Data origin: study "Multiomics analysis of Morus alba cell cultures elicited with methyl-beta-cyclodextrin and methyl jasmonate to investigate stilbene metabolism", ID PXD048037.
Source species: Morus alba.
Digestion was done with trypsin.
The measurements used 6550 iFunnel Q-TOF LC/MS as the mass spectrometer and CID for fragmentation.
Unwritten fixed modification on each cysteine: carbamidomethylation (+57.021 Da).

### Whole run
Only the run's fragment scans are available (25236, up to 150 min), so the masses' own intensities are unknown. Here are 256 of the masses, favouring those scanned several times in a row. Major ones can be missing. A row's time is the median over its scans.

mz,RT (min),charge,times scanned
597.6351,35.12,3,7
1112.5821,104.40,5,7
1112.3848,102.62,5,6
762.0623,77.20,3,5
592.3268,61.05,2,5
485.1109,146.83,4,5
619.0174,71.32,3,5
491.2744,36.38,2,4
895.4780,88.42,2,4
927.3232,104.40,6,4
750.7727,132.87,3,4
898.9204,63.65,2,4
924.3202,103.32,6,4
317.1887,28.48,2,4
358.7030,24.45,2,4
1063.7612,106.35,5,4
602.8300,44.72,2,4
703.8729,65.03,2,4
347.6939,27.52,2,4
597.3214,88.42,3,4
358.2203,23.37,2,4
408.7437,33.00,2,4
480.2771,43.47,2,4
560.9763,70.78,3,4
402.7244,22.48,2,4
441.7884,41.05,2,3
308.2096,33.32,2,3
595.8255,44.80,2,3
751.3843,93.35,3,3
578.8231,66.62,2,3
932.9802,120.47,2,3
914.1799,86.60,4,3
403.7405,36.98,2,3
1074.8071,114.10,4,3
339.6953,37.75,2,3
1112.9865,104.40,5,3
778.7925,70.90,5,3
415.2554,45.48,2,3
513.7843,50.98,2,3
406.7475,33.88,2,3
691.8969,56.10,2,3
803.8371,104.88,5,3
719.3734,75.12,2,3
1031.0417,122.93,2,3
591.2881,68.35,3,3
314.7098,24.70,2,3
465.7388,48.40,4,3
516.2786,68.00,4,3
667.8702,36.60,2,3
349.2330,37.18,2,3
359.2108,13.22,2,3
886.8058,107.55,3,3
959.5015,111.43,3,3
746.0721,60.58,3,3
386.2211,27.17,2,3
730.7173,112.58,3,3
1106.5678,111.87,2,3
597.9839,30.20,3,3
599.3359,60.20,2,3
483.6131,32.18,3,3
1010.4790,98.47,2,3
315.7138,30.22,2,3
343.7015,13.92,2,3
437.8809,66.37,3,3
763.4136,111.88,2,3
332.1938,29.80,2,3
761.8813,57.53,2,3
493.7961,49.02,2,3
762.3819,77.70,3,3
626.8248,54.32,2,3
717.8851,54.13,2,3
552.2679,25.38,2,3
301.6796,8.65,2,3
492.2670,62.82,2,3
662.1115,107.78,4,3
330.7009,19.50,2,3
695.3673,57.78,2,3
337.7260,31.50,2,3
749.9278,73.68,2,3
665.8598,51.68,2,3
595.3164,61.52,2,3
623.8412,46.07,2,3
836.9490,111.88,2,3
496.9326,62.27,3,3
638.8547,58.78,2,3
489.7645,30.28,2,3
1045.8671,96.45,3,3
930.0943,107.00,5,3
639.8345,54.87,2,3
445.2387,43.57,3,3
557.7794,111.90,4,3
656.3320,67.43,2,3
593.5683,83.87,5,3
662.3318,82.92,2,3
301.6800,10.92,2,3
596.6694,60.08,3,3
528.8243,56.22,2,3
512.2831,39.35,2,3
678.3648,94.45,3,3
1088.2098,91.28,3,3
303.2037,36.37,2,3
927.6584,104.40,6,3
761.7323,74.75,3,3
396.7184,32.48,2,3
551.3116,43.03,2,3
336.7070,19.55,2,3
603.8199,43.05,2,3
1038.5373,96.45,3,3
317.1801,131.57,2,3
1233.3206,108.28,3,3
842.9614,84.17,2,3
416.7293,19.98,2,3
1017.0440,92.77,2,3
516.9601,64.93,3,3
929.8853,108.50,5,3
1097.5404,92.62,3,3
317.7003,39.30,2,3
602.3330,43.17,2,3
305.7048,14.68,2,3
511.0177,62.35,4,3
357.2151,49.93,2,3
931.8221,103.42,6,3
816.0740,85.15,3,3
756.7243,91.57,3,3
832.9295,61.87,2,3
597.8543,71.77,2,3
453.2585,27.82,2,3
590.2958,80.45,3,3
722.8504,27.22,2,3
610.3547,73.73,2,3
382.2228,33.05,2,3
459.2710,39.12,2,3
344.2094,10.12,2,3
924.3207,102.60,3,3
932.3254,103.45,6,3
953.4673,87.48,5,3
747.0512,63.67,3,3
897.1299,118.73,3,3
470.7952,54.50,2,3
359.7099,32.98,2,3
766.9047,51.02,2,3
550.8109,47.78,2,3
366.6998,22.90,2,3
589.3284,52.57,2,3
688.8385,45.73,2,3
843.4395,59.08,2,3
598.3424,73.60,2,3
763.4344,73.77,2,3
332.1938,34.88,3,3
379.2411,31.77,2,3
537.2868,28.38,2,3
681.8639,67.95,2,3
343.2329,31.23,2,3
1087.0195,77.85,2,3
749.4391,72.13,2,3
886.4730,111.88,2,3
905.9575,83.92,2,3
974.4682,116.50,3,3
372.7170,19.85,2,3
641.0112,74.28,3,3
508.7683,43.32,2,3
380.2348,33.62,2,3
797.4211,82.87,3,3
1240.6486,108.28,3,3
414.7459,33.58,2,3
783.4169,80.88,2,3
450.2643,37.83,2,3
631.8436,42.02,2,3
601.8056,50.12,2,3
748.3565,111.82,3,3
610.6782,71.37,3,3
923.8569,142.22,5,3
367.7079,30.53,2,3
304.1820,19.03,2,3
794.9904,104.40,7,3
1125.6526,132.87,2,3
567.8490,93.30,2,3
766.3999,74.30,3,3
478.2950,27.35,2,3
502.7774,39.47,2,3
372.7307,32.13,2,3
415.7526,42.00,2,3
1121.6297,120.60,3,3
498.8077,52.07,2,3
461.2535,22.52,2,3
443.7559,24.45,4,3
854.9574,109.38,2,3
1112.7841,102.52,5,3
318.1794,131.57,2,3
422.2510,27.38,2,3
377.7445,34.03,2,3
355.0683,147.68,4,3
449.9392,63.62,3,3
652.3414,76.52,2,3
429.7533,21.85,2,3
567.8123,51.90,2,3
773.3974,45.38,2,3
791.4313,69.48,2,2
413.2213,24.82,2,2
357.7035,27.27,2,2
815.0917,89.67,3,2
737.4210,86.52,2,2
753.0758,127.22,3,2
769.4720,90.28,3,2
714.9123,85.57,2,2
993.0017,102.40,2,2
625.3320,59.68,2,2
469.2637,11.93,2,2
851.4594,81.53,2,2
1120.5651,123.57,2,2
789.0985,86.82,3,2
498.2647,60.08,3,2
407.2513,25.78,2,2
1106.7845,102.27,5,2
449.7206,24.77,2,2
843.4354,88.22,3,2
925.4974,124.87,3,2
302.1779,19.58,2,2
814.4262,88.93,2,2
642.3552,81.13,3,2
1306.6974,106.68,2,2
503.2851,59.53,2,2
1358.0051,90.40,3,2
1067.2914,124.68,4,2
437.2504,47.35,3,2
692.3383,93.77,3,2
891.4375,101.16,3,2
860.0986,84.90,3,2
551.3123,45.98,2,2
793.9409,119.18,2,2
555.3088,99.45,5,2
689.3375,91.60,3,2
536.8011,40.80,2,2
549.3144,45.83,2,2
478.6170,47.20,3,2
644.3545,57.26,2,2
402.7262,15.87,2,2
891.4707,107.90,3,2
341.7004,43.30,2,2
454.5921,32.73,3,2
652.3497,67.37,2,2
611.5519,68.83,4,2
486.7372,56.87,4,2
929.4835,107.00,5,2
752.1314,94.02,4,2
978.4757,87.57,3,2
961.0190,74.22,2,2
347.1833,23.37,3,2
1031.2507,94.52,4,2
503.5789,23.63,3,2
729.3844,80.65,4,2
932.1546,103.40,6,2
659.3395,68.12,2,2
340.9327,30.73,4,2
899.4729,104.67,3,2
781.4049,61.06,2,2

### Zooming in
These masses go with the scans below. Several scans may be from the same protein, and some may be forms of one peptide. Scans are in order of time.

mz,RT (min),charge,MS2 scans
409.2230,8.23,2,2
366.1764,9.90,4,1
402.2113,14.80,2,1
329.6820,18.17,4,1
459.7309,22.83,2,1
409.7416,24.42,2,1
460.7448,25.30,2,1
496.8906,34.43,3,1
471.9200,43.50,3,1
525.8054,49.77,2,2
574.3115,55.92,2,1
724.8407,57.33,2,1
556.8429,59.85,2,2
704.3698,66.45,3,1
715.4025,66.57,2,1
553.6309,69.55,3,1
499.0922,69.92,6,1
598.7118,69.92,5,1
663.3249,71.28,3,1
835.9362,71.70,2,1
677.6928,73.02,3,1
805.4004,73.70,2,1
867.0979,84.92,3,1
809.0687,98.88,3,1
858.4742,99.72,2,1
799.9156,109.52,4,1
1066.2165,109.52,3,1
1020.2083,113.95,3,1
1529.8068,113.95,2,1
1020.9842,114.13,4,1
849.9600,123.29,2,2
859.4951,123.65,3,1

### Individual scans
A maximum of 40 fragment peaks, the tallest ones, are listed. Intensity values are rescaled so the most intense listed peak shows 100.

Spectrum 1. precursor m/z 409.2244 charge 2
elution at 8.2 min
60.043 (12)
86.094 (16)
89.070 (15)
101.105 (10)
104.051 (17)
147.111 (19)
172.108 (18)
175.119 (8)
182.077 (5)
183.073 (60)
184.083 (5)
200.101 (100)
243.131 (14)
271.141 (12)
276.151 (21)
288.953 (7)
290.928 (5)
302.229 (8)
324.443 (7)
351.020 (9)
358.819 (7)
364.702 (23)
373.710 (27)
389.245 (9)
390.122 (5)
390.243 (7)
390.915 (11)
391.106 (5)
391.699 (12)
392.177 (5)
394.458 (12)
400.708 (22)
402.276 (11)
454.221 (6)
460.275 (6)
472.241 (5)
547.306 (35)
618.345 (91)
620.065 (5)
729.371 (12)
Fragment assignments: 147.111 [y1], 276.151 [y2], 389.245 [y3], 460.275 [y4], 547.306 [y5], 618.345 [y6], 373.710 [y7++], 200.101 [b2], 271.141 [b3], 729.371 [y7-NH3], 364.702 [y7-H2O++], 183.073 [b2-NH3], 172.108 [a2], 400.708 [precursor-NH3++], 243.131 [int(LE)], 86.094 [imm(L/I)]
Peptide call: AQASALEK
Certainty: firm
From: Malate dehydrogenase (L484_021433, W9RPQ1, Morus notabilis)

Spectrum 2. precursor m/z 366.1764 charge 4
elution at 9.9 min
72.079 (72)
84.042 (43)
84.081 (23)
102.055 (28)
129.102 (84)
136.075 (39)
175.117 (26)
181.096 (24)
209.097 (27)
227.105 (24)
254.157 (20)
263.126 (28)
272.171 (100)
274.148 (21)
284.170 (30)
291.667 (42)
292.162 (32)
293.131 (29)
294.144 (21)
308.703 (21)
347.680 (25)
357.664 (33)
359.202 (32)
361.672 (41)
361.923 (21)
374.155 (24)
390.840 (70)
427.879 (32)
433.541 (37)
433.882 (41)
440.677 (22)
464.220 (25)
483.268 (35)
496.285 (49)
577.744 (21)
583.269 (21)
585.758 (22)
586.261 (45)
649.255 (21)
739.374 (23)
Fragment assignments: 284.170 [y2], 483.268 [y4], 291.667 [y5++], 585.758 [y10++], 390.840 [y10+++], 433.541 [y11+++], 292.162 [b2], 440.677 [b7++], 129.102 [y1-H2O], 274.148 [b2-H2O], 294.144 [b5-H2O++], 374.155 [b6-H2O++], 361.672 [precursor-H2O++++], 361.923 [precursor-NH3++++], 72.079 [imm(V)], 84.081 [imm(K-NH3)], 102.055 [imm(E)], 136.075 [imm(Y)]
Peptide call: YKPESCDVQAHK
Certainty: good
From: peptidylprolyl isomerase (L484_015820, W9RP68, Morus notabilis)

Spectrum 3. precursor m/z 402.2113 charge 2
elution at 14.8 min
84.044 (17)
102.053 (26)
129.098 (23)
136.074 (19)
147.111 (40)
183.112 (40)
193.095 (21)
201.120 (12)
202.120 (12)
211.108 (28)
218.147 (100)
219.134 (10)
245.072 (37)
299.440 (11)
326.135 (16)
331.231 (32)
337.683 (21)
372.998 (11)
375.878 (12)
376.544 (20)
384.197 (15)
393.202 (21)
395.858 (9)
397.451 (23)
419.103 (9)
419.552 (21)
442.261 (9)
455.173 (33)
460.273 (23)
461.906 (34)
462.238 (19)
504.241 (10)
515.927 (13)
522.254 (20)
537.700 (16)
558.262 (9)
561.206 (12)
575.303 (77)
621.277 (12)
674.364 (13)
Fragment assignments: 147.111 [y1], 218.147 [y2], 331.231 [y3], 460.273 [y4], 575.303 [y5], 674.364 [y6], 337.683 [y6++], 442.261 [y4-H2O], 211.108 [b2-H2O], 326.135 [b3-H2O], 455.173 [b4-H2O], 102.053 [a1], 201.120 [a2], 393.202 [precursor-H2O++], 245.072 [int(DE)], 84.044 [imm(E-H2O)]
Peptide call: EVDELAK
Certainty: firm
From: CCT-beta (L484_013099, W9RQ71, Morus notabilis)

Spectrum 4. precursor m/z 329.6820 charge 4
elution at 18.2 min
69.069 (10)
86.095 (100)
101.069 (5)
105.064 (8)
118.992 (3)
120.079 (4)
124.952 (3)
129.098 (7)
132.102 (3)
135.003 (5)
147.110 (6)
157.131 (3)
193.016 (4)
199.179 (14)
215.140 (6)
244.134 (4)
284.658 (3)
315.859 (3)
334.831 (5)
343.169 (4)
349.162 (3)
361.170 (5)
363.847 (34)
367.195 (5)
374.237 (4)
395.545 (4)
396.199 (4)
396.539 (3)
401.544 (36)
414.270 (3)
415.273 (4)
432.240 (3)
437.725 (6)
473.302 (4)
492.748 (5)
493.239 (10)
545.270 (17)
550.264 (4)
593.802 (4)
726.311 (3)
Fragment assignments: 437.725 [y7++], 545.270 [y9++], 363.847 [y9+++], 401.544 [y10+++], 492.748 [y8-H2O++], 493.239 [y8-NH3++], 199.179 [a2], 86.095 [imm(L/I)], 120.079 [imm(F)]
Peptide call: ILSQDKEHFAK
Certainty: fair
From: CCT-beta (L484_013099, W9RQ71, Morus notabilis), if the peptide is right

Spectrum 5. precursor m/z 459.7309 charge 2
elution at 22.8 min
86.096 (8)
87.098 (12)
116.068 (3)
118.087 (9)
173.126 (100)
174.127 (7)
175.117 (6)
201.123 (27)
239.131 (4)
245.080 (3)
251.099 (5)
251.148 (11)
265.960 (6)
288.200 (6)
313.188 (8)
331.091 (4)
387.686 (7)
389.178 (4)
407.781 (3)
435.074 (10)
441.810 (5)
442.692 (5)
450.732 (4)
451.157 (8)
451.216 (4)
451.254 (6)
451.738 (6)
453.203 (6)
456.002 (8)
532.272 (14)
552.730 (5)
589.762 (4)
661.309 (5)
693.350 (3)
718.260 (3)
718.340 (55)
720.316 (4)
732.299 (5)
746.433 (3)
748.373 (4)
Fragment assignments: 175.117 [y1], 288.200 [y2], 532.272 [y4], 661.309 [y5], 718.340 [y6], 201.123 [b2], 173.126 [a2], 450.732 [precursor-H2O++], 451.216 [precursor-NH3++], 86.096 [imm(L/I)], 174.127 [a2 isotope]
Peptide call: SIGEDEIR
Certainty: firm
From: RRM domain-containing protein (L484_018090, W9R5T2, Morus notabilis)

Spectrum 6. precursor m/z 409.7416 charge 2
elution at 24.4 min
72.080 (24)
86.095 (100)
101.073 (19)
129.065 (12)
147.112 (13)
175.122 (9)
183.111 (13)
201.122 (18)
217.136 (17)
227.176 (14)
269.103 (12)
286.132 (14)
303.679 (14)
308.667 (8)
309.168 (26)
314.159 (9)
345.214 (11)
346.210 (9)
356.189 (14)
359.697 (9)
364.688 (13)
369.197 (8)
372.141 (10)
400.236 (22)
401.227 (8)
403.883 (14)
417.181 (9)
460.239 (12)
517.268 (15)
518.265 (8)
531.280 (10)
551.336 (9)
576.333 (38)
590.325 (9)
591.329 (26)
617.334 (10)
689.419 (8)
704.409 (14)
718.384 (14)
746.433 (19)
Fragment assignments: 147.112 [y1], 576.333 [y5], 689.419 [y6], 345.214 [y6++], 746.433 [y7], 129.065 [b2], 356.189 [b4], 101.073 [a2], 400.236 [precursor-H2O++], 86.095 [imm(L/I)]
Peptide call: AGLNTLTK with an M+1 precursor
Certainty: good
From: 3-oxoacyl-[acyl-carrier-protein] reductase FabG (L484_014679, W9SM73, Morus notabilis)

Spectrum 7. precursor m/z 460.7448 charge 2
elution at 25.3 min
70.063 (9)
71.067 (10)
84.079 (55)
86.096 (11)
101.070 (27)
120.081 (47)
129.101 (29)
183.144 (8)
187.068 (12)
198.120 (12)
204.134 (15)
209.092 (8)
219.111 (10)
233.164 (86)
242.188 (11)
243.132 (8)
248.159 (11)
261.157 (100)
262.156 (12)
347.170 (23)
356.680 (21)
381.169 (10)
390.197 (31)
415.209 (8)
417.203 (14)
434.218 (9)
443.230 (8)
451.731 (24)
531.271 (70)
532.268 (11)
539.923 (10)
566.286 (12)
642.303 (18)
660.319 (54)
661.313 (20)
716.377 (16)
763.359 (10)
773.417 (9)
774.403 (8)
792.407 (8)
Fragment assignments: 248.159 [y2], 434.218 [y4], 531.271 [y5], 660.319 [y6], 773.417 [y7], 261.157 [b2], 390.197 [b3], 129.101 [y1-H2O], 417.203 [y4-NH3], 642.303 [y6-H2O], 233.164 [a2], 451.731 [precursor-H2O++], 187.068 [int(GE)], 243.132 [int(LE)], 70.063 [imm(P)], 84.079 [imm(K-NH3)], 86.096 [imm(L/I)], 120.081 [imm(F)]
Peptide call: FLEPGETK
Certainty: good
From: 3-isopropylmalate dehydratase small subunit (L484_024082, W9RQ13, Morus notabilis)

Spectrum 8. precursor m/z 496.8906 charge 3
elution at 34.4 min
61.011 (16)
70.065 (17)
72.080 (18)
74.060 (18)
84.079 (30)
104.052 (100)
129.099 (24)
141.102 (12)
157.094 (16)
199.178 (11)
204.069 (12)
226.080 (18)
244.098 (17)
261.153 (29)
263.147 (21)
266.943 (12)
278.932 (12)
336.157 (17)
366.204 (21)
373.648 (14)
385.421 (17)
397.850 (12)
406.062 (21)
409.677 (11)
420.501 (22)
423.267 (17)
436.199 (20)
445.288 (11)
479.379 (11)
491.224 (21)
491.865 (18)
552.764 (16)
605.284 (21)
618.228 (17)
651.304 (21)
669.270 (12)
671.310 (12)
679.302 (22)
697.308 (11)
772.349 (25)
Fragment assignments: 74.060 [y1++], 261.153 [y3], 671.310 [y7], 336.157 [y7++], 772.349 [y8], 679.302 [y13++], 618.228 [b5], 72.080 [imm(V)], 84.079 [imm(K-NH3)], 104.052 [imm(M)]
Peptide call: MGWNEVTSDAHGGK
Certainty: good
From: 5'-nucleotidase surE (L484_004451, W9QLZ8, Morus notabilis)

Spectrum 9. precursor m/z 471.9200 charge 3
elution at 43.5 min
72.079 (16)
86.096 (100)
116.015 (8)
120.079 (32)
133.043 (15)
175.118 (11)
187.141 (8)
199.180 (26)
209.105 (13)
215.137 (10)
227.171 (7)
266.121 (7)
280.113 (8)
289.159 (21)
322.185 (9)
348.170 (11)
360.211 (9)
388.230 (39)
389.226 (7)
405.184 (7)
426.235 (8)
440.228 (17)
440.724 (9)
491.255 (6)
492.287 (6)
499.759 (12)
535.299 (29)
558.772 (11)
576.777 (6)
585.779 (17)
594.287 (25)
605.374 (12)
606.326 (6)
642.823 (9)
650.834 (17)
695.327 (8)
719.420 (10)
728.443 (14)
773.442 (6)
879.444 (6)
Fragment assignments: 175.118 [y1], 289.159 [y2], 388.230 [y3], 535.299 [y4], 695.327 [y5], 348.170 [y5++], 405.184 [y6++], 558.772 [y9++], 594.287 [y10++], 650.834 [y11++], 492.287 [b5], 605.374 [b6], 719.420 [b7], 360.211 [b7++], 879.444 [b8], 440.228 [b8++], 585.779 [y10-NH3++], 199.180 [a2], 266.121 [int(AHG)], 322.185 [int(IAH)], 72.079 [imm(V)], 86.096 [imm(L/I)], 120.079 [imm(F)], 133.043 [imm(C(cam))]
Peptide call: IIAHGINCFVNR
Certainty: firm
From: a variant or close relative of CCT-beta (L484_013099, W9RQ71, Morus notabilis)

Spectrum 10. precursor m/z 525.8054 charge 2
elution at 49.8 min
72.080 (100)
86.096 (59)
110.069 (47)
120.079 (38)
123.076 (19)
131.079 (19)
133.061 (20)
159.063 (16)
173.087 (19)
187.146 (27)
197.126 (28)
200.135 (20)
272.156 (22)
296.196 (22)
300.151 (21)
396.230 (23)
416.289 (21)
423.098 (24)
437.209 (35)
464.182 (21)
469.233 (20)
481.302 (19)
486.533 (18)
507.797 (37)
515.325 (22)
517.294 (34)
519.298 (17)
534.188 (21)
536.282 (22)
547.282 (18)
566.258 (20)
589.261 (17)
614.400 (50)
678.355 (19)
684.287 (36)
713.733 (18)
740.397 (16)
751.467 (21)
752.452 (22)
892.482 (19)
Fragment assignments: none made
Peptide call: none found

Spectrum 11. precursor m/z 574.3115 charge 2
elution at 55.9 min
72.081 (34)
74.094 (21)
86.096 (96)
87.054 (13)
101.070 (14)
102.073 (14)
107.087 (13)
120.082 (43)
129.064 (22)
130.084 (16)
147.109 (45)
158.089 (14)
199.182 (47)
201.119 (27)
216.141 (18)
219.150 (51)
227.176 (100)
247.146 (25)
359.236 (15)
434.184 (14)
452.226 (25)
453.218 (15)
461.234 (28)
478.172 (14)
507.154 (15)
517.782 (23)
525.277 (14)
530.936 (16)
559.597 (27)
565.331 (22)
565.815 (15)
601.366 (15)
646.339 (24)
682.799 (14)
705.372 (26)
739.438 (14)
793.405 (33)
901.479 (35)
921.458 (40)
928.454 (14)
Fragment assignments: 359.236 [y3], 601.366 [y5], 901.479 [y8], 247.146 [b2], 219.150 [a2], 72.081 [imm(V)], 86.096 [imm(L/I)], 120.082 [imm(F)]
Peptide call: VFNDAIEALR
Certainty: good
From: beta-ketoacyl-[acyl-carrier-protein] synthase I (L484_004090, W9QIH6, Morus notabilis)

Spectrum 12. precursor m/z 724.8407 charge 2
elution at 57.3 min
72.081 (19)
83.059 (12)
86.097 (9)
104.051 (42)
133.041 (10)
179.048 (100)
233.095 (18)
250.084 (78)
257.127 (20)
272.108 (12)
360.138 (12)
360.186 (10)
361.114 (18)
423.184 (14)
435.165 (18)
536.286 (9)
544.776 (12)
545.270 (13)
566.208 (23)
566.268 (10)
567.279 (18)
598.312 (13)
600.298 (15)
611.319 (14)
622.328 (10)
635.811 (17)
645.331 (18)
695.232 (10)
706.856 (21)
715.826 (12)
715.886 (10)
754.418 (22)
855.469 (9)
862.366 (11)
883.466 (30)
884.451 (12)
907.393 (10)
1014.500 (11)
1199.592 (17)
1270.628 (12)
Fragment assignments: 179.048 [y1], 250.084 [y2], 435.165 [y4], 566.208 [y5], 754.418 [b7], 883.466 [b8], 1014.500 [b9], 1199.592 [b11], 600.298 [b11++], 1270.628 [b12], 635.811 [b12++], 361.114 [y3-NH3], 855.469 [a8], 715.826 [precursor-H2O++], 72.081 [imm(V)], 86.097 [imm(L/I)], 104.051 [imm(M)], 133.041 [imm(C(cam))]
Peptide call: LIHFSGVEMGQAC
Certainty: fair
From: a variant or close relative of CCT-beta (L484_013099, W9RQ71, Morus notabilis), if the peptide is right

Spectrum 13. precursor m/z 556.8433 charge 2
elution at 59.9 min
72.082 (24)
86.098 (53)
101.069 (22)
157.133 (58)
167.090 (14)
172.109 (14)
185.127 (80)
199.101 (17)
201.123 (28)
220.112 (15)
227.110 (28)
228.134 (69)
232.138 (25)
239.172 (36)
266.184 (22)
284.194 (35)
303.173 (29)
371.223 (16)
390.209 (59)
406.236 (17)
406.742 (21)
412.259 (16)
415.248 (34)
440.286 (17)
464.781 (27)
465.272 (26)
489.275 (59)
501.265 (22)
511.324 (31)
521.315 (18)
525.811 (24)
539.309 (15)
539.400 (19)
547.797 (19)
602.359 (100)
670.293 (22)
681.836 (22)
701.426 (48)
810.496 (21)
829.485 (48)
Fragment assignments: 232.138 [y2], 303.173 [y3], 390.209 [y4], 489.275 [y5], 602.359 [y6], 701.426 [y7], 829.485 [y8], 415.248 [y8++], 464.781 [y9++], 521.315 [y10++], 185.127 [b2], 284.194 [b3], 412.259 [b4], 511.324 [b5], 810.496 [b8], 406.236 [y8-H2O++], 406.742 [y8-NH3++], 266.184 [b3-H2O], 157.133 [a2], 228.134 [int(VQ)], 440.286 [int(LVQV)], 72.082 [imm(V)], 86.098 [imm(L/I)]
Peptide call: ALVQVLVSAGR
Certainty: firm
From: 5'-nucleotidase surE (L484_004451, W9QLZ8, Morus notabilis)

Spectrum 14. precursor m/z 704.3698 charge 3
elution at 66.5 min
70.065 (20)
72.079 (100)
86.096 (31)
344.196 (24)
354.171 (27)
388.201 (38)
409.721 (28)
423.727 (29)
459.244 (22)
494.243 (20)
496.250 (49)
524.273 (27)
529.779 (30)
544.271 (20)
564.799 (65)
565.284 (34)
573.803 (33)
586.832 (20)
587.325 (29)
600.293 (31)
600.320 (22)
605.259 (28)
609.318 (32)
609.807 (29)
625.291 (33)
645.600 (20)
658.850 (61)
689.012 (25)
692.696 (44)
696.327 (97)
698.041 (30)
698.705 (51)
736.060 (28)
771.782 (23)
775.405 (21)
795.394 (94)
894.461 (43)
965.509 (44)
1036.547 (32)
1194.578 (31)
Fragment assignments: 496.250 [y4], 625.291 [y5], 696.327 [y6], 795.394 [y7], 894.461 [y8], 965.509 [y9], 1036.547 [y10], 775.405 [b8], 388.201 [b8++], 423.727 [b9++], 459.244 [b10++], 573.803 [b13++], 609.318 [b14++], 658.850 [b15++], 564.799 [b13-H2O++], 600.320 [b14-H2O++], 70.065 [imm(P)], 72.079 [imm(V)], 86.096 [imm(L/I)]
Peptide call: EHAPVALGAAGTAAVVAESYAR
Certainty: good
From: 3-isopropylmalate dehydratase small subunit (L484_024082, W9RQ13, Morus notabilis)

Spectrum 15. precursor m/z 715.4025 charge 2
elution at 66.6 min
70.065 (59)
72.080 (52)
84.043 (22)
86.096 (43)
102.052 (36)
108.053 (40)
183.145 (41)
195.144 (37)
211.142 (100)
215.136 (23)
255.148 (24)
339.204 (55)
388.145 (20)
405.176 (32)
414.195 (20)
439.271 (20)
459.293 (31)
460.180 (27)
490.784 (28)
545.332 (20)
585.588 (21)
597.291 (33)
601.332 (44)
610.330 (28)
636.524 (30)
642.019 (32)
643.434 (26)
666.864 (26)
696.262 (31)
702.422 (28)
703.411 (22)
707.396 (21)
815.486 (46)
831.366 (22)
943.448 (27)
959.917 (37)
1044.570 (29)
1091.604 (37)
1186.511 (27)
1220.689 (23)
Fragment assignments: 702.422 [y7], 815.486 [y8], 1091.604 [y10], 610.330 [y11++], 666.864 [y12++], 211.142 [b2], 339.204 [b3], 601.332 [y11-H2O++], 597.291 [b5-H2O], 183.145 [a2], 405.176 [int(QFE)], 70.065 [imm(P)], 72.080 [imm(V)], 84.043 [imm(E-H2O)], 86.096 [imm(L/I)]
Peptide call: PIQFELGTGQVIK
Certainty: speculative
From: peptidylprolyl isomerase (L484_015820, W9RP68, Morus notabilis), if the peptide is right

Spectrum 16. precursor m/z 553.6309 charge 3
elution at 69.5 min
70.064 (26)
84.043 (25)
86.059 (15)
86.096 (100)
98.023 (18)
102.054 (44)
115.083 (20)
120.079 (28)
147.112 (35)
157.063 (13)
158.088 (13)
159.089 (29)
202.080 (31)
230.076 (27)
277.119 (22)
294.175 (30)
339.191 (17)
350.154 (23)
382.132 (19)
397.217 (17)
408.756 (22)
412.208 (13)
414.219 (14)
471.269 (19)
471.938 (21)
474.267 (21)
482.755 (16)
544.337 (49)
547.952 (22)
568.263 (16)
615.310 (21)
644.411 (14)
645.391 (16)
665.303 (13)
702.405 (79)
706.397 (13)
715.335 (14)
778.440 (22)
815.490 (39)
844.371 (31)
Fragment assignments: 147.112 [y1], 544.337 [y5], 645.391 [y6], 702.405 [y7], 815.490 [y8], 230.076 [b2], 568.263 [b5], 715.335 [b6], 844.371 [b7], 706.397 [y13-H2O++], 202.080 [a2], 547.952 [precursor-NH3+++], 615.310 [int(PIQFE)], 70.064 [imm(P)], 84.043 [imm(E-H2O)], 86.096 [imm(L/I)], 102.054 [imm(E)], 120.079 [imm(F)]
Peptide call: NDPIQFELGTGQVIK
Certainty: firm
From: peptidylprolyl isomerase (L484_015820, W9RP68, Morus notabilis)

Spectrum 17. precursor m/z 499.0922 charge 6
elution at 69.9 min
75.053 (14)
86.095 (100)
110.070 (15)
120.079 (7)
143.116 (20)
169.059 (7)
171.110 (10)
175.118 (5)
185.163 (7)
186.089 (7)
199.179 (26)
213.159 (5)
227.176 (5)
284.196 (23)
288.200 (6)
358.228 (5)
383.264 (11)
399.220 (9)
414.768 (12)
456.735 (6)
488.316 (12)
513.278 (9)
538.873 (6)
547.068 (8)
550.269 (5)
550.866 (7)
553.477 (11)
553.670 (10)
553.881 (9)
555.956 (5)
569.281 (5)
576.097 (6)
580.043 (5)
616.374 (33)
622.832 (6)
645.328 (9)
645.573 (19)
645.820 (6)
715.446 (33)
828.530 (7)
Fragment assignments: 175.118 [y1], 399.220 [y8++], 456.735 [y9++], 513.278 [y10++], 555.956 [y16+++], 227.176 [b2], 284.196 [b3], 199.179 [a2], 186.089 [int(GQ)], 86.095 [imm(L/I)], 110.070 [imm(H)], 120.079 [imm(F)]
Peptide call: LIGQFNYHHTIGDIHAFIDASRPGGPR
Certainty: good
From: UBA and UBX domain-containing protein (L484_014152, W9RY20, Morus notabilis)
Likely interfering peptide: GLIVQSLLR, charge 2, m/z 499.82; its peaks: 288.200 [y2], 383.264 [b4], 488.316 [y4], 616.374 [y5], 715.446 [y6], 828.530 [y7]

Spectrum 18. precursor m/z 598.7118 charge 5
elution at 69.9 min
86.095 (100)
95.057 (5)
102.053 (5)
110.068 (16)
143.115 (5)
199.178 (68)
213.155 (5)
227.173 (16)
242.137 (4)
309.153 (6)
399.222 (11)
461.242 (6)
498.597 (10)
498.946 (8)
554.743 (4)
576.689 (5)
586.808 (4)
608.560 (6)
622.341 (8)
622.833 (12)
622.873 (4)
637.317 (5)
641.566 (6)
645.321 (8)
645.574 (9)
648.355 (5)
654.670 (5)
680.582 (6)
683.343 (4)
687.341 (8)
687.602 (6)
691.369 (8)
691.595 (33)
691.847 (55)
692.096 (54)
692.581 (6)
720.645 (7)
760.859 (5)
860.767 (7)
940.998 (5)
Fragment assignments: 242.137 [y5++], 399.222 [y8++], 586.808 [y11++], 622.341 [y12++], 498.597 [y14+++], 227.173 [b2], 461.242 [b12+++], 199.178 [a2], 309.153 [int(PGGP)], 86.095 [imm(L/I)], 110.068 [imm(H)]
Peptide call: LIGQFNYHHTIGDIHAFIDASRPGGPR
Certainty: good
From: UBA and UBX domain-containing protein (L484_014152, W9RY20, Morus notabilis)

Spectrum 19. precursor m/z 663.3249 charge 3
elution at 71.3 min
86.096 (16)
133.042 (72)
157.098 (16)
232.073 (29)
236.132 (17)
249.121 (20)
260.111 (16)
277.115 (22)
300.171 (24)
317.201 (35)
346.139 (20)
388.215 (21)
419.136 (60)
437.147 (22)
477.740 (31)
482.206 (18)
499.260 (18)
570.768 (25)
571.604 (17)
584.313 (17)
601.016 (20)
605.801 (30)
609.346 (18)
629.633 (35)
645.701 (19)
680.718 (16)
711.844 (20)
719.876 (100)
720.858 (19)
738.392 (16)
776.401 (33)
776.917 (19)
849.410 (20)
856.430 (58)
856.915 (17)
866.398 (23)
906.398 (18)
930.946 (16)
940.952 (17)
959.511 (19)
Fragment assignments: 477.740 [y9++], 605.801 [y12++], 719.876 [y14++], 776.401 [y15++], 856.430 [y16++], 277.115 [b2], 437.147 [b3], 300.171 [y3-NH3], 419.136 [b3-H2O], 249.121 [a2], 86.096 [imm(L/I)], 133.042 [imm(C(cam))]
Peptide call: EFCLDLANAGCHVIAAAR
Certainty: tentative
From: 3-oxoacyl-[acyl-carrier-protein] reductase FabG (L484_014679, W9SM73, Morus notabilis), if the peptide is right

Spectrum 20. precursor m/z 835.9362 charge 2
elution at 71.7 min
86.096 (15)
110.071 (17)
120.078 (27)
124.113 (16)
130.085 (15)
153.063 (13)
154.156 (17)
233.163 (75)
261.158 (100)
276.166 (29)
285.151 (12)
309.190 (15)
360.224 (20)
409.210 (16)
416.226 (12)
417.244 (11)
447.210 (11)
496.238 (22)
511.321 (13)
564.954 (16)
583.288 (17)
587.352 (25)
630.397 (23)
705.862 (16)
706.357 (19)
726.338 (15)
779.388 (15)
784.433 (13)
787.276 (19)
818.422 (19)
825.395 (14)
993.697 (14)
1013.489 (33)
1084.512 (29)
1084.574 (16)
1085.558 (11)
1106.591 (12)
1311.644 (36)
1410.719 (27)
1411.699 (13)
Fragment assignments: 409.210 [y3], 496.238 [y4], 726.338 [y6], 825.395 [y7], 1013.489 [y9], 1084.512 [y10], 1311.644 [y13], 1410.719 [y14], 705.862 [y14++], 779.388 [y15++], 261.158 [b2], 360.224 [b3], 417.244 [b4], 587.352 [b6], 130.085 [y1-NH3], 233.163 [a2], 86.096 [imm(L/I)], 120.078 [imm(F)]
Peptide call: IFVGGLASTVTESDFK
Certainty: firm
From: RNA-binding protein Musashi-2-like protein (L484_009513, W9R476, Morus notabilis)

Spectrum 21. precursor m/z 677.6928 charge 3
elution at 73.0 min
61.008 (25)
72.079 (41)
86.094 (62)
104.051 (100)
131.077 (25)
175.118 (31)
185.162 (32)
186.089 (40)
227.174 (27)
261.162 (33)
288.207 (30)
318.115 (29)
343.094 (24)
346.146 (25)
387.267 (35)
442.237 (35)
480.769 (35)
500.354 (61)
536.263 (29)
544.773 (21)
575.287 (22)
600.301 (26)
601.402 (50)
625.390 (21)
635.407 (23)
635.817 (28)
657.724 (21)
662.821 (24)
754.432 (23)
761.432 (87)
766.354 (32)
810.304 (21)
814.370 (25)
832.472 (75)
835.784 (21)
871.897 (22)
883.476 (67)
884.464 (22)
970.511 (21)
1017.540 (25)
Fragment assignments: 175.118 [y1], 288.207 [y2], 387.267 [y3], 500.354 [y4], 601.402 [y5], 761.432 [y6], 832.472 [y7], 480.769 [y8++], 1017.540 [y9], 227.174 [b2], 754.432 [b7], 883.476 [b8], 442.237 [b8++], 536.263 [b10++], 600.301 [b11++], 635.817 [b12++], 766.354 [b14++], 814.370 [b15-NH3++], 186.089 [int(GQ)], 72.079 [imm(V)], 86.094 [imm(L/I)], 104.051 [imm(M)]
Peptide call: LIHFSGVEMGQACTIVLR
Certainty: firm
From: a variant or close relative of CCT-beta (L484_013099, W9RQ71, Morus notabilis)

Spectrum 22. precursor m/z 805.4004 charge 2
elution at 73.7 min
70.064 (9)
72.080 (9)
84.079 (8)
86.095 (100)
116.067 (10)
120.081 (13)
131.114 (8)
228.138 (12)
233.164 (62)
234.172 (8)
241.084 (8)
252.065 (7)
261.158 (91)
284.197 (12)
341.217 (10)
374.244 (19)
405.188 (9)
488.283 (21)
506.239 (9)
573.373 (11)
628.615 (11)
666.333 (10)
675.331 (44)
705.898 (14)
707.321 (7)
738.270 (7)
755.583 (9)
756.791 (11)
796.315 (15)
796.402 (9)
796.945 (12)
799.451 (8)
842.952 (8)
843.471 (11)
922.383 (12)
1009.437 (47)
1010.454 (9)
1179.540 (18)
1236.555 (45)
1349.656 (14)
Fragment assignments: 922.383 [y7], 1009.437 [y8], 1179.540 [y10], 1236.555 [y11], 1349.656 [y12], 675.331 [y12++], 261.158 [b2], 374.244 [b3], 488.283 [b5], 233.164 [a2], 796.402 [precursor-H2O++], 341.217 [int(IGGI)], 86.095 [imm(L/I)], 120.081 [imm(F)]
Peptide call: LFIGGISWDTTEDR
Certainty: fair

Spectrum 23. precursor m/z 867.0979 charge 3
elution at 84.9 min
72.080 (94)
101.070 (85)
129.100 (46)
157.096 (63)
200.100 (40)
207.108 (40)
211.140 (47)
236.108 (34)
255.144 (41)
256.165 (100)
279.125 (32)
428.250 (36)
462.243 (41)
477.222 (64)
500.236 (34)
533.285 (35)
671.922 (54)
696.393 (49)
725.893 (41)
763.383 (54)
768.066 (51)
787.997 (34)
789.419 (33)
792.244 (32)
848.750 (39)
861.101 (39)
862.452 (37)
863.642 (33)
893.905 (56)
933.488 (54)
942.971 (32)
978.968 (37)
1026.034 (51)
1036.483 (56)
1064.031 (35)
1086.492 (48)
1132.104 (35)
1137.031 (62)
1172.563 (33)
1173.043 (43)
Fragment assignments: 533.285 [y5], 763.383 [y7], 862.452 [y8], 933.488 [y9], 942.971 [y18++], 1086.492 [y21++], 1137.031 [y22++], 1172.563 [y23++], 157.096 [b2], 256.165 [b3], 428.250 [b5], 1036.483 [b11], 255.144 [y2-NH3], 129.100 [a2], 861.101 [precursor-H2O+++], 72.080 [imm(V)]
Peptide call: GVVATTDAVEACTGVNVAVMVGGFPR, carrying a sodium ion in place of a proton (+21.982 Da) at an undetermined site
Certainty: tentative
From: Malate dehydrogenase (L484_021433, W9RPQ1, Morus notabilis), if the peptide is right

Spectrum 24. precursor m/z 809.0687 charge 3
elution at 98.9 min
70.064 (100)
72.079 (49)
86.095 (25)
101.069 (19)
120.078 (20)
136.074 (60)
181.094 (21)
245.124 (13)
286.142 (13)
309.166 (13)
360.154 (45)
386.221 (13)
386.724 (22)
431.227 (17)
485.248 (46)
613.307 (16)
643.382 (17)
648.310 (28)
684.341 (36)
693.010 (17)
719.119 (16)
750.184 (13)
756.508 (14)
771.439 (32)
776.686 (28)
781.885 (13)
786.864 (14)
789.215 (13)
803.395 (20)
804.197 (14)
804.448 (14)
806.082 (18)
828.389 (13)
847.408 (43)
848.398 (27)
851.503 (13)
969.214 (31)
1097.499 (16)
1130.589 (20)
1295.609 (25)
Fragment assignments: 485.248 [y3], 613.307 [y4], 684.341 [y5], 847.408 [y6], 1097.499 [y8], 1295.609 [y10], 648.310 [y10++], 643.382 [b6], 771.439 [b7], 1130.589 [b10], 803.395 [precursor-NH3+++], 360.154 [int(PFD)], 431.227 [int(PSFV)], 70.064 [imm(P)], 72.079 [imm(V)], 86.095 [imm(L/I)], 101.069 [imm(Q)], 120.078 [imm(F)], 136.074 [imm(Y)]
Peptide call: LPSFVVQPFDPTSYYAQFYR
Certainty: good
From: GBF-interacting protein 1 N-terminal domain-containing protein (L484_004857, W9QMQ8, Morus notabilis)

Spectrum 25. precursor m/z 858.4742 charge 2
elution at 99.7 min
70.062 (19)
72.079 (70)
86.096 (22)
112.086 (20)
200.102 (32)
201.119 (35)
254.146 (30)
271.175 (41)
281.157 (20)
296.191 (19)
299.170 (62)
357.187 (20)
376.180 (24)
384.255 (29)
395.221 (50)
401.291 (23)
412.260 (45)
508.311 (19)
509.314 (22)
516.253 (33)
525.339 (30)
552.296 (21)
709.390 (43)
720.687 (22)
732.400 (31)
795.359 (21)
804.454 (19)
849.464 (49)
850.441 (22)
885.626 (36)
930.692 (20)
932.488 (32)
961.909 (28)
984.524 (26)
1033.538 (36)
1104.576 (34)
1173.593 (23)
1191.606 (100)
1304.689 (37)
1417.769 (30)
Fragment assignments: 401.291 [y3], 732.400 [y6], 932.488 [y8], 1033.538 [y9], 1104.576 [y10], 1191.606 [y11], 1304.689 [y12], 1417.769 [y13], 709.390 [y13++], 200.102 [b2], 299.170 [b3], 412.260 [b4], 525.339 [b5], 984.524 [b10], 384.255 [y3-NH3], 1173.593 [y11-H2O], 281.157 [b3-H2O], 395.221 [b4-NH3], 508.311 [b5-NH3], 271.175 [a3], 849.464 [precursor-H2O++], 72.079 [imm(V)], 86.096 [imm(L/I)], 112.086 [imm(R-NH3)]
Peptide call: QAVLLSATEAAEMILR
Certainty: firm
From: CCT-beta (L484_013099, W9RQ71, Morus notabilis)

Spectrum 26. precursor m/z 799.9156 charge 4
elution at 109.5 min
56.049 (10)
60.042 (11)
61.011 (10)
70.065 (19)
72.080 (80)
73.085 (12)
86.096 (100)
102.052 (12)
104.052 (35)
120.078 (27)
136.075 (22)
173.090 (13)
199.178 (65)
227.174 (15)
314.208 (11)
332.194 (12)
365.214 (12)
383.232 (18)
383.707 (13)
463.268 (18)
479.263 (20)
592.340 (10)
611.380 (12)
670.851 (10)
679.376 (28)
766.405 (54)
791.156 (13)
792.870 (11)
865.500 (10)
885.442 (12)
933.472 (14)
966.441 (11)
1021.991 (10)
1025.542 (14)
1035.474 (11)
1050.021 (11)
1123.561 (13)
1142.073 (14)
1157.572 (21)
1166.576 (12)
Fragment assignments: 332.194 [y3], 479.263 [y4], 592.340 [y5], 679.376 [y6], 766.405 [y7], 383.707 [y7++], 1142.073 [y21++], 227.174 [b2], 314.208 [b3], 611.380 [b6], 1166.576 [b22++], 383.232 [b4-H2O], 1157.572 [b22-H2O++], 199.178 [a2], 70.065 [imm(P)], 72.080 [imm(V)], 86.096 [imm(L/I)], 104.052 [imm(M)], 120.078 [imm(F)], 136.075 [imm(Y)], 73.085 [imm(V) isotope]
Peptide call: IISSPLTMASFGDVLHVPSYESVSSLFNAK
Certainty: good
From: Complex III subunit II (L484_026297, W9RH22, Morus notabilis)

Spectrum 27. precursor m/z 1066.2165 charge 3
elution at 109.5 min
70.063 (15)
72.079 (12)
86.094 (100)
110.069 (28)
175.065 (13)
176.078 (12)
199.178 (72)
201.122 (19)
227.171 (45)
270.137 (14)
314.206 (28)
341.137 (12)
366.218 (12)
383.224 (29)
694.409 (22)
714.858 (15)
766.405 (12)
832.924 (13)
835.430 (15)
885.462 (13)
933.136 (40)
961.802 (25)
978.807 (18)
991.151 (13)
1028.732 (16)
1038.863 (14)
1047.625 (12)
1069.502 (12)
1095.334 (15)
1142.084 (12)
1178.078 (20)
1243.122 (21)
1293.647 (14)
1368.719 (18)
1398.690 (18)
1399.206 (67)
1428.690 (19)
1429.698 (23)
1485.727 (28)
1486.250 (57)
The same neutral mass as scan 26, at another charge and at about the same time. Shared peaks include scan 26's b2, b3, y7 and y21++.
Fragment assignments: 766.405 [y7], 1428.690 [y13], 714.858 [y13++], 832.924 [y15++], 1142.084 [y21++], 1243.122 [y23++], 1293.647 [y24++], 1398.690 [y26++], 961.802 [y27+++], 1485.727 [y28++], 227.171 [b2], 314.206 [b3], 835.430 [b16++], 201.122 [y2-NH3], 383.224 [b4-H2O], 694.409 [b7-H2O], 199.178 [a2], 70.063 [imm(P)], 72.079 [imm(V)], 86.094 [imm(L/I)], 110.069 [imm(H)], 1429.698 [y13 isotope]
Peptide call: IISSPLTMASFGDVLHVPSYESVSSLFNAK
Certainty: good
From: Complex III subunit II (L484_026297, W9RH22, Morus notabilis)

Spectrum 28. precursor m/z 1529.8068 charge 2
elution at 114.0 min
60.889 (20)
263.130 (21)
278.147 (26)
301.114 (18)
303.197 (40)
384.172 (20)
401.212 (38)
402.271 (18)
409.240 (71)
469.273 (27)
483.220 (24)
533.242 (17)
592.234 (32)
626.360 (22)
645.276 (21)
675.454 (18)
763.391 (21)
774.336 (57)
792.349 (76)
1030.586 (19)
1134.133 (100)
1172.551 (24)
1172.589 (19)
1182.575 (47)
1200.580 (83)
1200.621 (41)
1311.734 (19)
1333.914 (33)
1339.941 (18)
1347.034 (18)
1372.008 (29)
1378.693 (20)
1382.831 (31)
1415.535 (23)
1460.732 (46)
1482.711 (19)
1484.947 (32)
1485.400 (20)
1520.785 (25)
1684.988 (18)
Fragment assignments: 402.271 [y4], 1134.133 [y22++], 792.349 [b8], 1200.580 [b12], 1482.711 [b16], 774.336 [b8-H2O], 1182.575 [b12-H2O], 1172.589 [a12], 1520.785 [precursor-H2O++], 409.240 [int(PPTI)]
Peptide call: LGYGEQGSPPTIPGGATLIFETELVEVVGK
Certainty: tentative
From: peptidylprolyl isomerase (L484_015820, W9RP68, Morus notabilis), if the peptide is right

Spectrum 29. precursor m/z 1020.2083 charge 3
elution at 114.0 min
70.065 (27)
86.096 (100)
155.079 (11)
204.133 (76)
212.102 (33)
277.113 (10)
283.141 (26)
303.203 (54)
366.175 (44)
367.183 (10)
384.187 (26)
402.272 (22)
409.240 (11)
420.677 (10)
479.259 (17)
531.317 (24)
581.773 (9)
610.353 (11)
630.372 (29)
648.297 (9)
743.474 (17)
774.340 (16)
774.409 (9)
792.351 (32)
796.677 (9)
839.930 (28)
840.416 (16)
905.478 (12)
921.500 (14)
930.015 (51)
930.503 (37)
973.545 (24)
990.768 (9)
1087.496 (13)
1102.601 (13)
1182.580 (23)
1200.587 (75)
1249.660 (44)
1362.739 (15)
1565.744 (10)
Fragment assignments: 204.133 [y2], 303.203 [y3], 402.272 [y4], 531.317 [y5], 630.372 [y6], 743.474 [y7], 973.545 [y9], 1102.601 [y10], 1249.660 [y11], 1362.739 [y12], 930.015 [y18++], 648.297 [b6], 792.351 [b8], 1087.496 [b11], 1200.587 [b12], 921.500 [y18-NH3++], 774.340 [b8-H2O], 1182.580 [b12-H2O], 1565.744 [b17-H2O], 212.102 [int(PGG)], 283.141 [int(PGGA)], 384.187 [int(PGGAT)], 409.240 [int(PPTI)], 70.065 [imm(P)], 86.096 [imm(L/I)]
Peptide call: LGYGEQGSPPTIPGGATLIFETELVEVVGK
Certainty: good
From: peptidylprolyl isomerase (L484_015820, W9RP68, Morus notabilis)

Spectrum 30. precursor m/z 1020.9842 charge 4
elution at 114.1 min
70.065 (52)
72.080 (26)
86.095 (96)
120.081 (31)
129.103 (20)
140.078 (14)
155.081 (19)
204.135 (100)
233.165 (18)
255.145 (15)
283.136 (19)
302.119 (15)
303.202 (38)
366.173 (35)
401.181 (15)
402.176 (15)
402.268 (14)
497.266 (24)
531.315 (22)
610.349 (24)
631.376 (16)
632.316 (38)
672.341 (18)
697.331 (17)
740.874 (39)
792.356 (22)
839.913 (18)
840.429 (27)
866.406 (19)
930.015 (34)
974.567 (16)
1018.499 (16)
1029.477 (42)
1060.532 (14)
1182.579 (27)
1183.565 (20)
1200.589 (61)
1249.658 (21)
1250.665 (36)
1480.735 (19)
Fragment assignments: 632.316 [y5], 866.406 [y7], 1029.477 [y8], 1480.735 [y13], 740.874 [y13++], 1183.565 [y21++], 302.119 [b2], 401.181 [b3], 672.341 [b6], 70.065 [imm(P)], 72.080 [imm(V)], 86.095 [imm(L/I)], 120.081 [imm(F)]
Peptide call: DWVLGTPEGTWVSMGVYSDGSYNVPAGLIYSFPVTCR
Certainty: tentative
From: Malate dehydrogenase (L484_021433, W9RPQ1, Morus notabilis), if the peptide is right
Likely interfering peptide: LGYGEQGSPPTIPGGATLIFETELVEVVGK, charge 3, m/z 1020.21; its peaks: 204.135 [y2], 303.202 [y3], 402.268 [y4], 531.315 [y5], 1200.589 [b12], 1249.658 [y11]

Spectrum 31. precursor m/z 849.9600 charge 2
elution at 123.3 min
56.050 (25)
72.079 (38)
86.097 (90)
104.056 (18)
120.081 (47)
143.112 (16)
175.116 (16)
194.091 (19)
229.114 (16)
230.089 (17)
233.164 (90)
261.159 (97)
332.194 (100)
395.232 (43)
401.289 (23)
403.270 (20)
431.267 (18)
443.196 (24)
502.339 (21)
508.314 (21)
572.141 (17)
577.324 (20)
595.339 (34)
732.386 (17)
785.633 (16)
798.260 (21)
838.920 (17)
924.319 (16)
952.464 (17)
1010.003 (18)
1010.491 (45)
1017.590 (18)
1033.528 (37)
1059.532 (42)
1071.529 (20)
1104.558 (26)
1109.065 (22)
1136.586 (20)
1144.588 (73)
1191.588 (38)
Against scan 25, the neutral mass is about 17.03 Da lighter. Shared peaks include that scan's y3, y9, y10 and y11. Shifted by that mass: scan 25's b4 to 395.232, b5 to 508.314.
Fragment assignments: 175.116 [y1], 401.289 [y3], 1033.528 [y9], 1104.558 [y10], 1191.588 [y11], 395.232 [b4], 508.314 [b5], 595.339 [b6], 577.324 [b6-H2O], 72.079 [imm(V)], 86.097 [imm(L/I)]
Peptide call: (pyro)-QAVLLSATEAAEMILR
Certainty: good
From: CCT-beta (L484_013099, W9RQ71, Morus notabilis)

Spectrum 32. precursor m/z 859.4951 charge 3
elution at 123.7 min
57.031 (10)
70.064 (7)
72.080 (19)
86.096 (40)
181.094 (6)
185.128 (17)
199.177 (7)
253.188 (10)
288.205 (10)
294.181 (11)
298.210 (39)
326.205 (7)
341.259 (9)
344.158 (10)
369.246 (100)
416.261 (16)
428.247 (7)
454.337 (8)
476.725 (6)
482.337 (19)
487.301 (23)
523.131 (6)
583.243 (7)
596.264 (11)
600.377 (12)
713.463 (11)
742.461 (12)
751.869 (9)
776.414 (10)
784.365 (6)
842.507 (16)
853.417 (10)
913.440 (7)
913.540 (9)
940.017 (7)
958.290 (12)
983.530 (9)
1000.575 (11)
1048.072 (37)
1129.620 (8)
Fragment assignments: 288.205 [y2], 416.261 [y3], 487.301 [y4], 600.377 [y5], 713.463 [y6], 842.507 [y7], 913.540 [y8], 1000.575 [y9], 1129.620 [y10], 1048.072 [y20++], 185.128 [b2], 298.210 [b3], 369.246 [b4], 482.337 [b5], 940.017 [y18-H2O++], 454.337 [a5], 70.064 [imm(P)], 86.096 [imm(L/I)]
Peptide call: ALLAIPTIIADNAGLESAELIAQLR
Certainty: firm
From: CCT-beta (L484_013099, W9RQ71, Morus notabilis)

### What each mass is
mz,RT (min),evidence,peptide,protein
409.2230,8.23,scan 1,AQASALEK,Malate dehydrogenase (W9RPQ1)
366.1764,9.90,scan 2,YKPESCDVQAHK,peptidylprolyl isomerase (W9RP68)
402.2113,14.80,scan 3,EVDELAK,CCT-beta (W9RQ71)
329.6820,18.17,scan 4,ILSQDKEHFAK (uncertain),"CCT-beta (W9RQ71), if the peptide is right"
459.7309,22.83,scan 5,SIGEDEIR,RRM domain-containing protein (W9R5T2)
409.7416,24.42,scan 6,AGLNTLTK with an M+1 precursor,3-oxoacyl-[acyl-carrier-protein] reductase FabG (W9SM73)
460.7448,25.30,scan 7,FLEPGETK,3-isopropylmalate dehydratase small subunit (W9RQ13)
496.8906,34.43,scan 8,MGWNEVTSDAHGGK,5'-nucleotidase surE (W9QLZ8)
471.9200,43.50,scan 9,IIAHGINCFVNR,a variant or close relative of CCT-beta (W9RQ71)
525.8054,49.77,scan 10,unassigned,-
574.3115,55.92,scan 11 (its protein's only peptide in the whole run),VFNDAIEALR,beta-ketoacyl-[acyl-carrier-protein] synthase I (W9QIH6) (rests on one peptide)
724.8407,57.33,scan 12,LIHFSGVEMGQAC (uncertain),"a variant or close relative of CCT-beta (W9RQ71), if the peptide is right"
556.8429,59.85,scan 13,ALVQVLVSAGR,5'-nucleotidase surE (W9QLZ8)
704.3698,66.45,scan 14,EHAPVALGAAGTAAVVAESYAR,3-isopropylmalate dehydratase small subunit (W9RQ13)
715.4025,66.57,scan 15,PIQFELGTGQVIK (only a guess),"peptidylprolyl isomerase (W9RP68), if the peptide is right"
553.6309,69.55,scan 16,NDPIQFELGTGQVIK,peptidylprolyl isomerase (W9RP68)
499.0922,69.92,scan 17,LIGQFNYHHTIGDIHAFIDASRPGGPR,UBA and UBX domain-containing protein (W9RY20)
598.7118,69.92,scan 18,LIGQFNYHHTIGDIHAFIDASRPGGPR,UBA and UBX domain-containing protein (W9RY20)
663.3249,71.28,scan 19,EFCLDLANAGCHVIAAAR (uncertain),"3-oxoacyl-[acyl-carrier-protein] reductase FabG (W9SM73), if the peptide is right"
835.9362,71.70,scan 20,IFVGGLASTVTESDFK,RNA-binding protein Musashi-2-like protein (W9R476)
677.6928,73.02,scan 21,LIHFSGVEMGQACTIVLR,a variant or close relative of CCT-beta (W9RQ71)
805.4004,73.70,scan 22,LFIGGISWDTTEDR (uncertain),-
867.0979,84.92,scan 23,"GVVATTDAVEACTGVNVAVMVGGFPR and a sodium ion in place of a proton (+21.982 Da), position not fixed by the fragments (only a guess)","Malate dehydrogenase (W9RPQ1), if the peptide is right"
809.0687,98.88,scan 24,LPSFVVQPFDPTSYYAQFYR,GBF-interacting protein 1 N-terminal domain-containing protein (W9QMQ8)
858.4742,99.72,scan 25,QAVLLSATEAAEMILR,CCT-beta (W9RQ71)
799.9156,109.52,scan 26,IISSPLTMASFGDVLHVPSYESVSSLFNAK,Complex III subunit II (W9RH22)
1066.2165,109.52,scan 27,IISSPLTMASFGDVLHVPSYESVSSLFNAK,Complex III subunit II (W9RH22)
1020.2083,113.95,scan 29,LGYGEQGSPPTIPGGATLIFETELVEVVGK,peptidylprolyl isomerase (W9RP68)
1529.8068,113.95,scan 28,LGYGEQGSPPTIPGGATLIFETELVEVVGK (uncertain),"peptidylprolyl isomerase (W9RP68), if the peptide is right"
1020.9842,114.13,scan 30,DWVLGTPEGTWVSMGVYSDGSYNVPAGLIYSFPVTCR (uncertain),"Malate dehydrogenase (W9RPQ1), if the peptide is right"
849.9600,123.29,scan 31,(pyro)-QAVLLSATEAAEMILR,CCT-beta (W9RQ71)
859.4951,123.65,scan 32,ALLAIPTIIADNAGLESAELIAQLR,CCT-beta (W9RQ71)

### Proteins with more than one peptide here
- Scans 2, 16 and 29: 3 peptides of peptidylprolyl isomerase (L484_015820, W9RP68, Morus notabilis). These scans cover residues 38-49, 74-88 and 111-140 of its 152 residues. Scans 15 and 28 may belong here too.
- Scans 3, 9, 21, 25, 31 and 32: 5 peptides of CCT-beta (L484_013099, W9RQ71, Morus notabilis) or of its close relatives. Scans 4 and 12 may belong here too.
- Scans 7 and 14: 2 peptides of 3-isopropylmalate dehydratase small subunit (L484_024082, W9RQ13, Morus notabilis). These scans cover residues 122-129 and 148-169 of its 255 residues.
- Scans 8 and 13: 2 peptides of 5'-nucleotidase surE (L484_004451, W9QLZ8, Morus notabilis). These scans cover residues 29-39 and 208-221 of its 310 residues.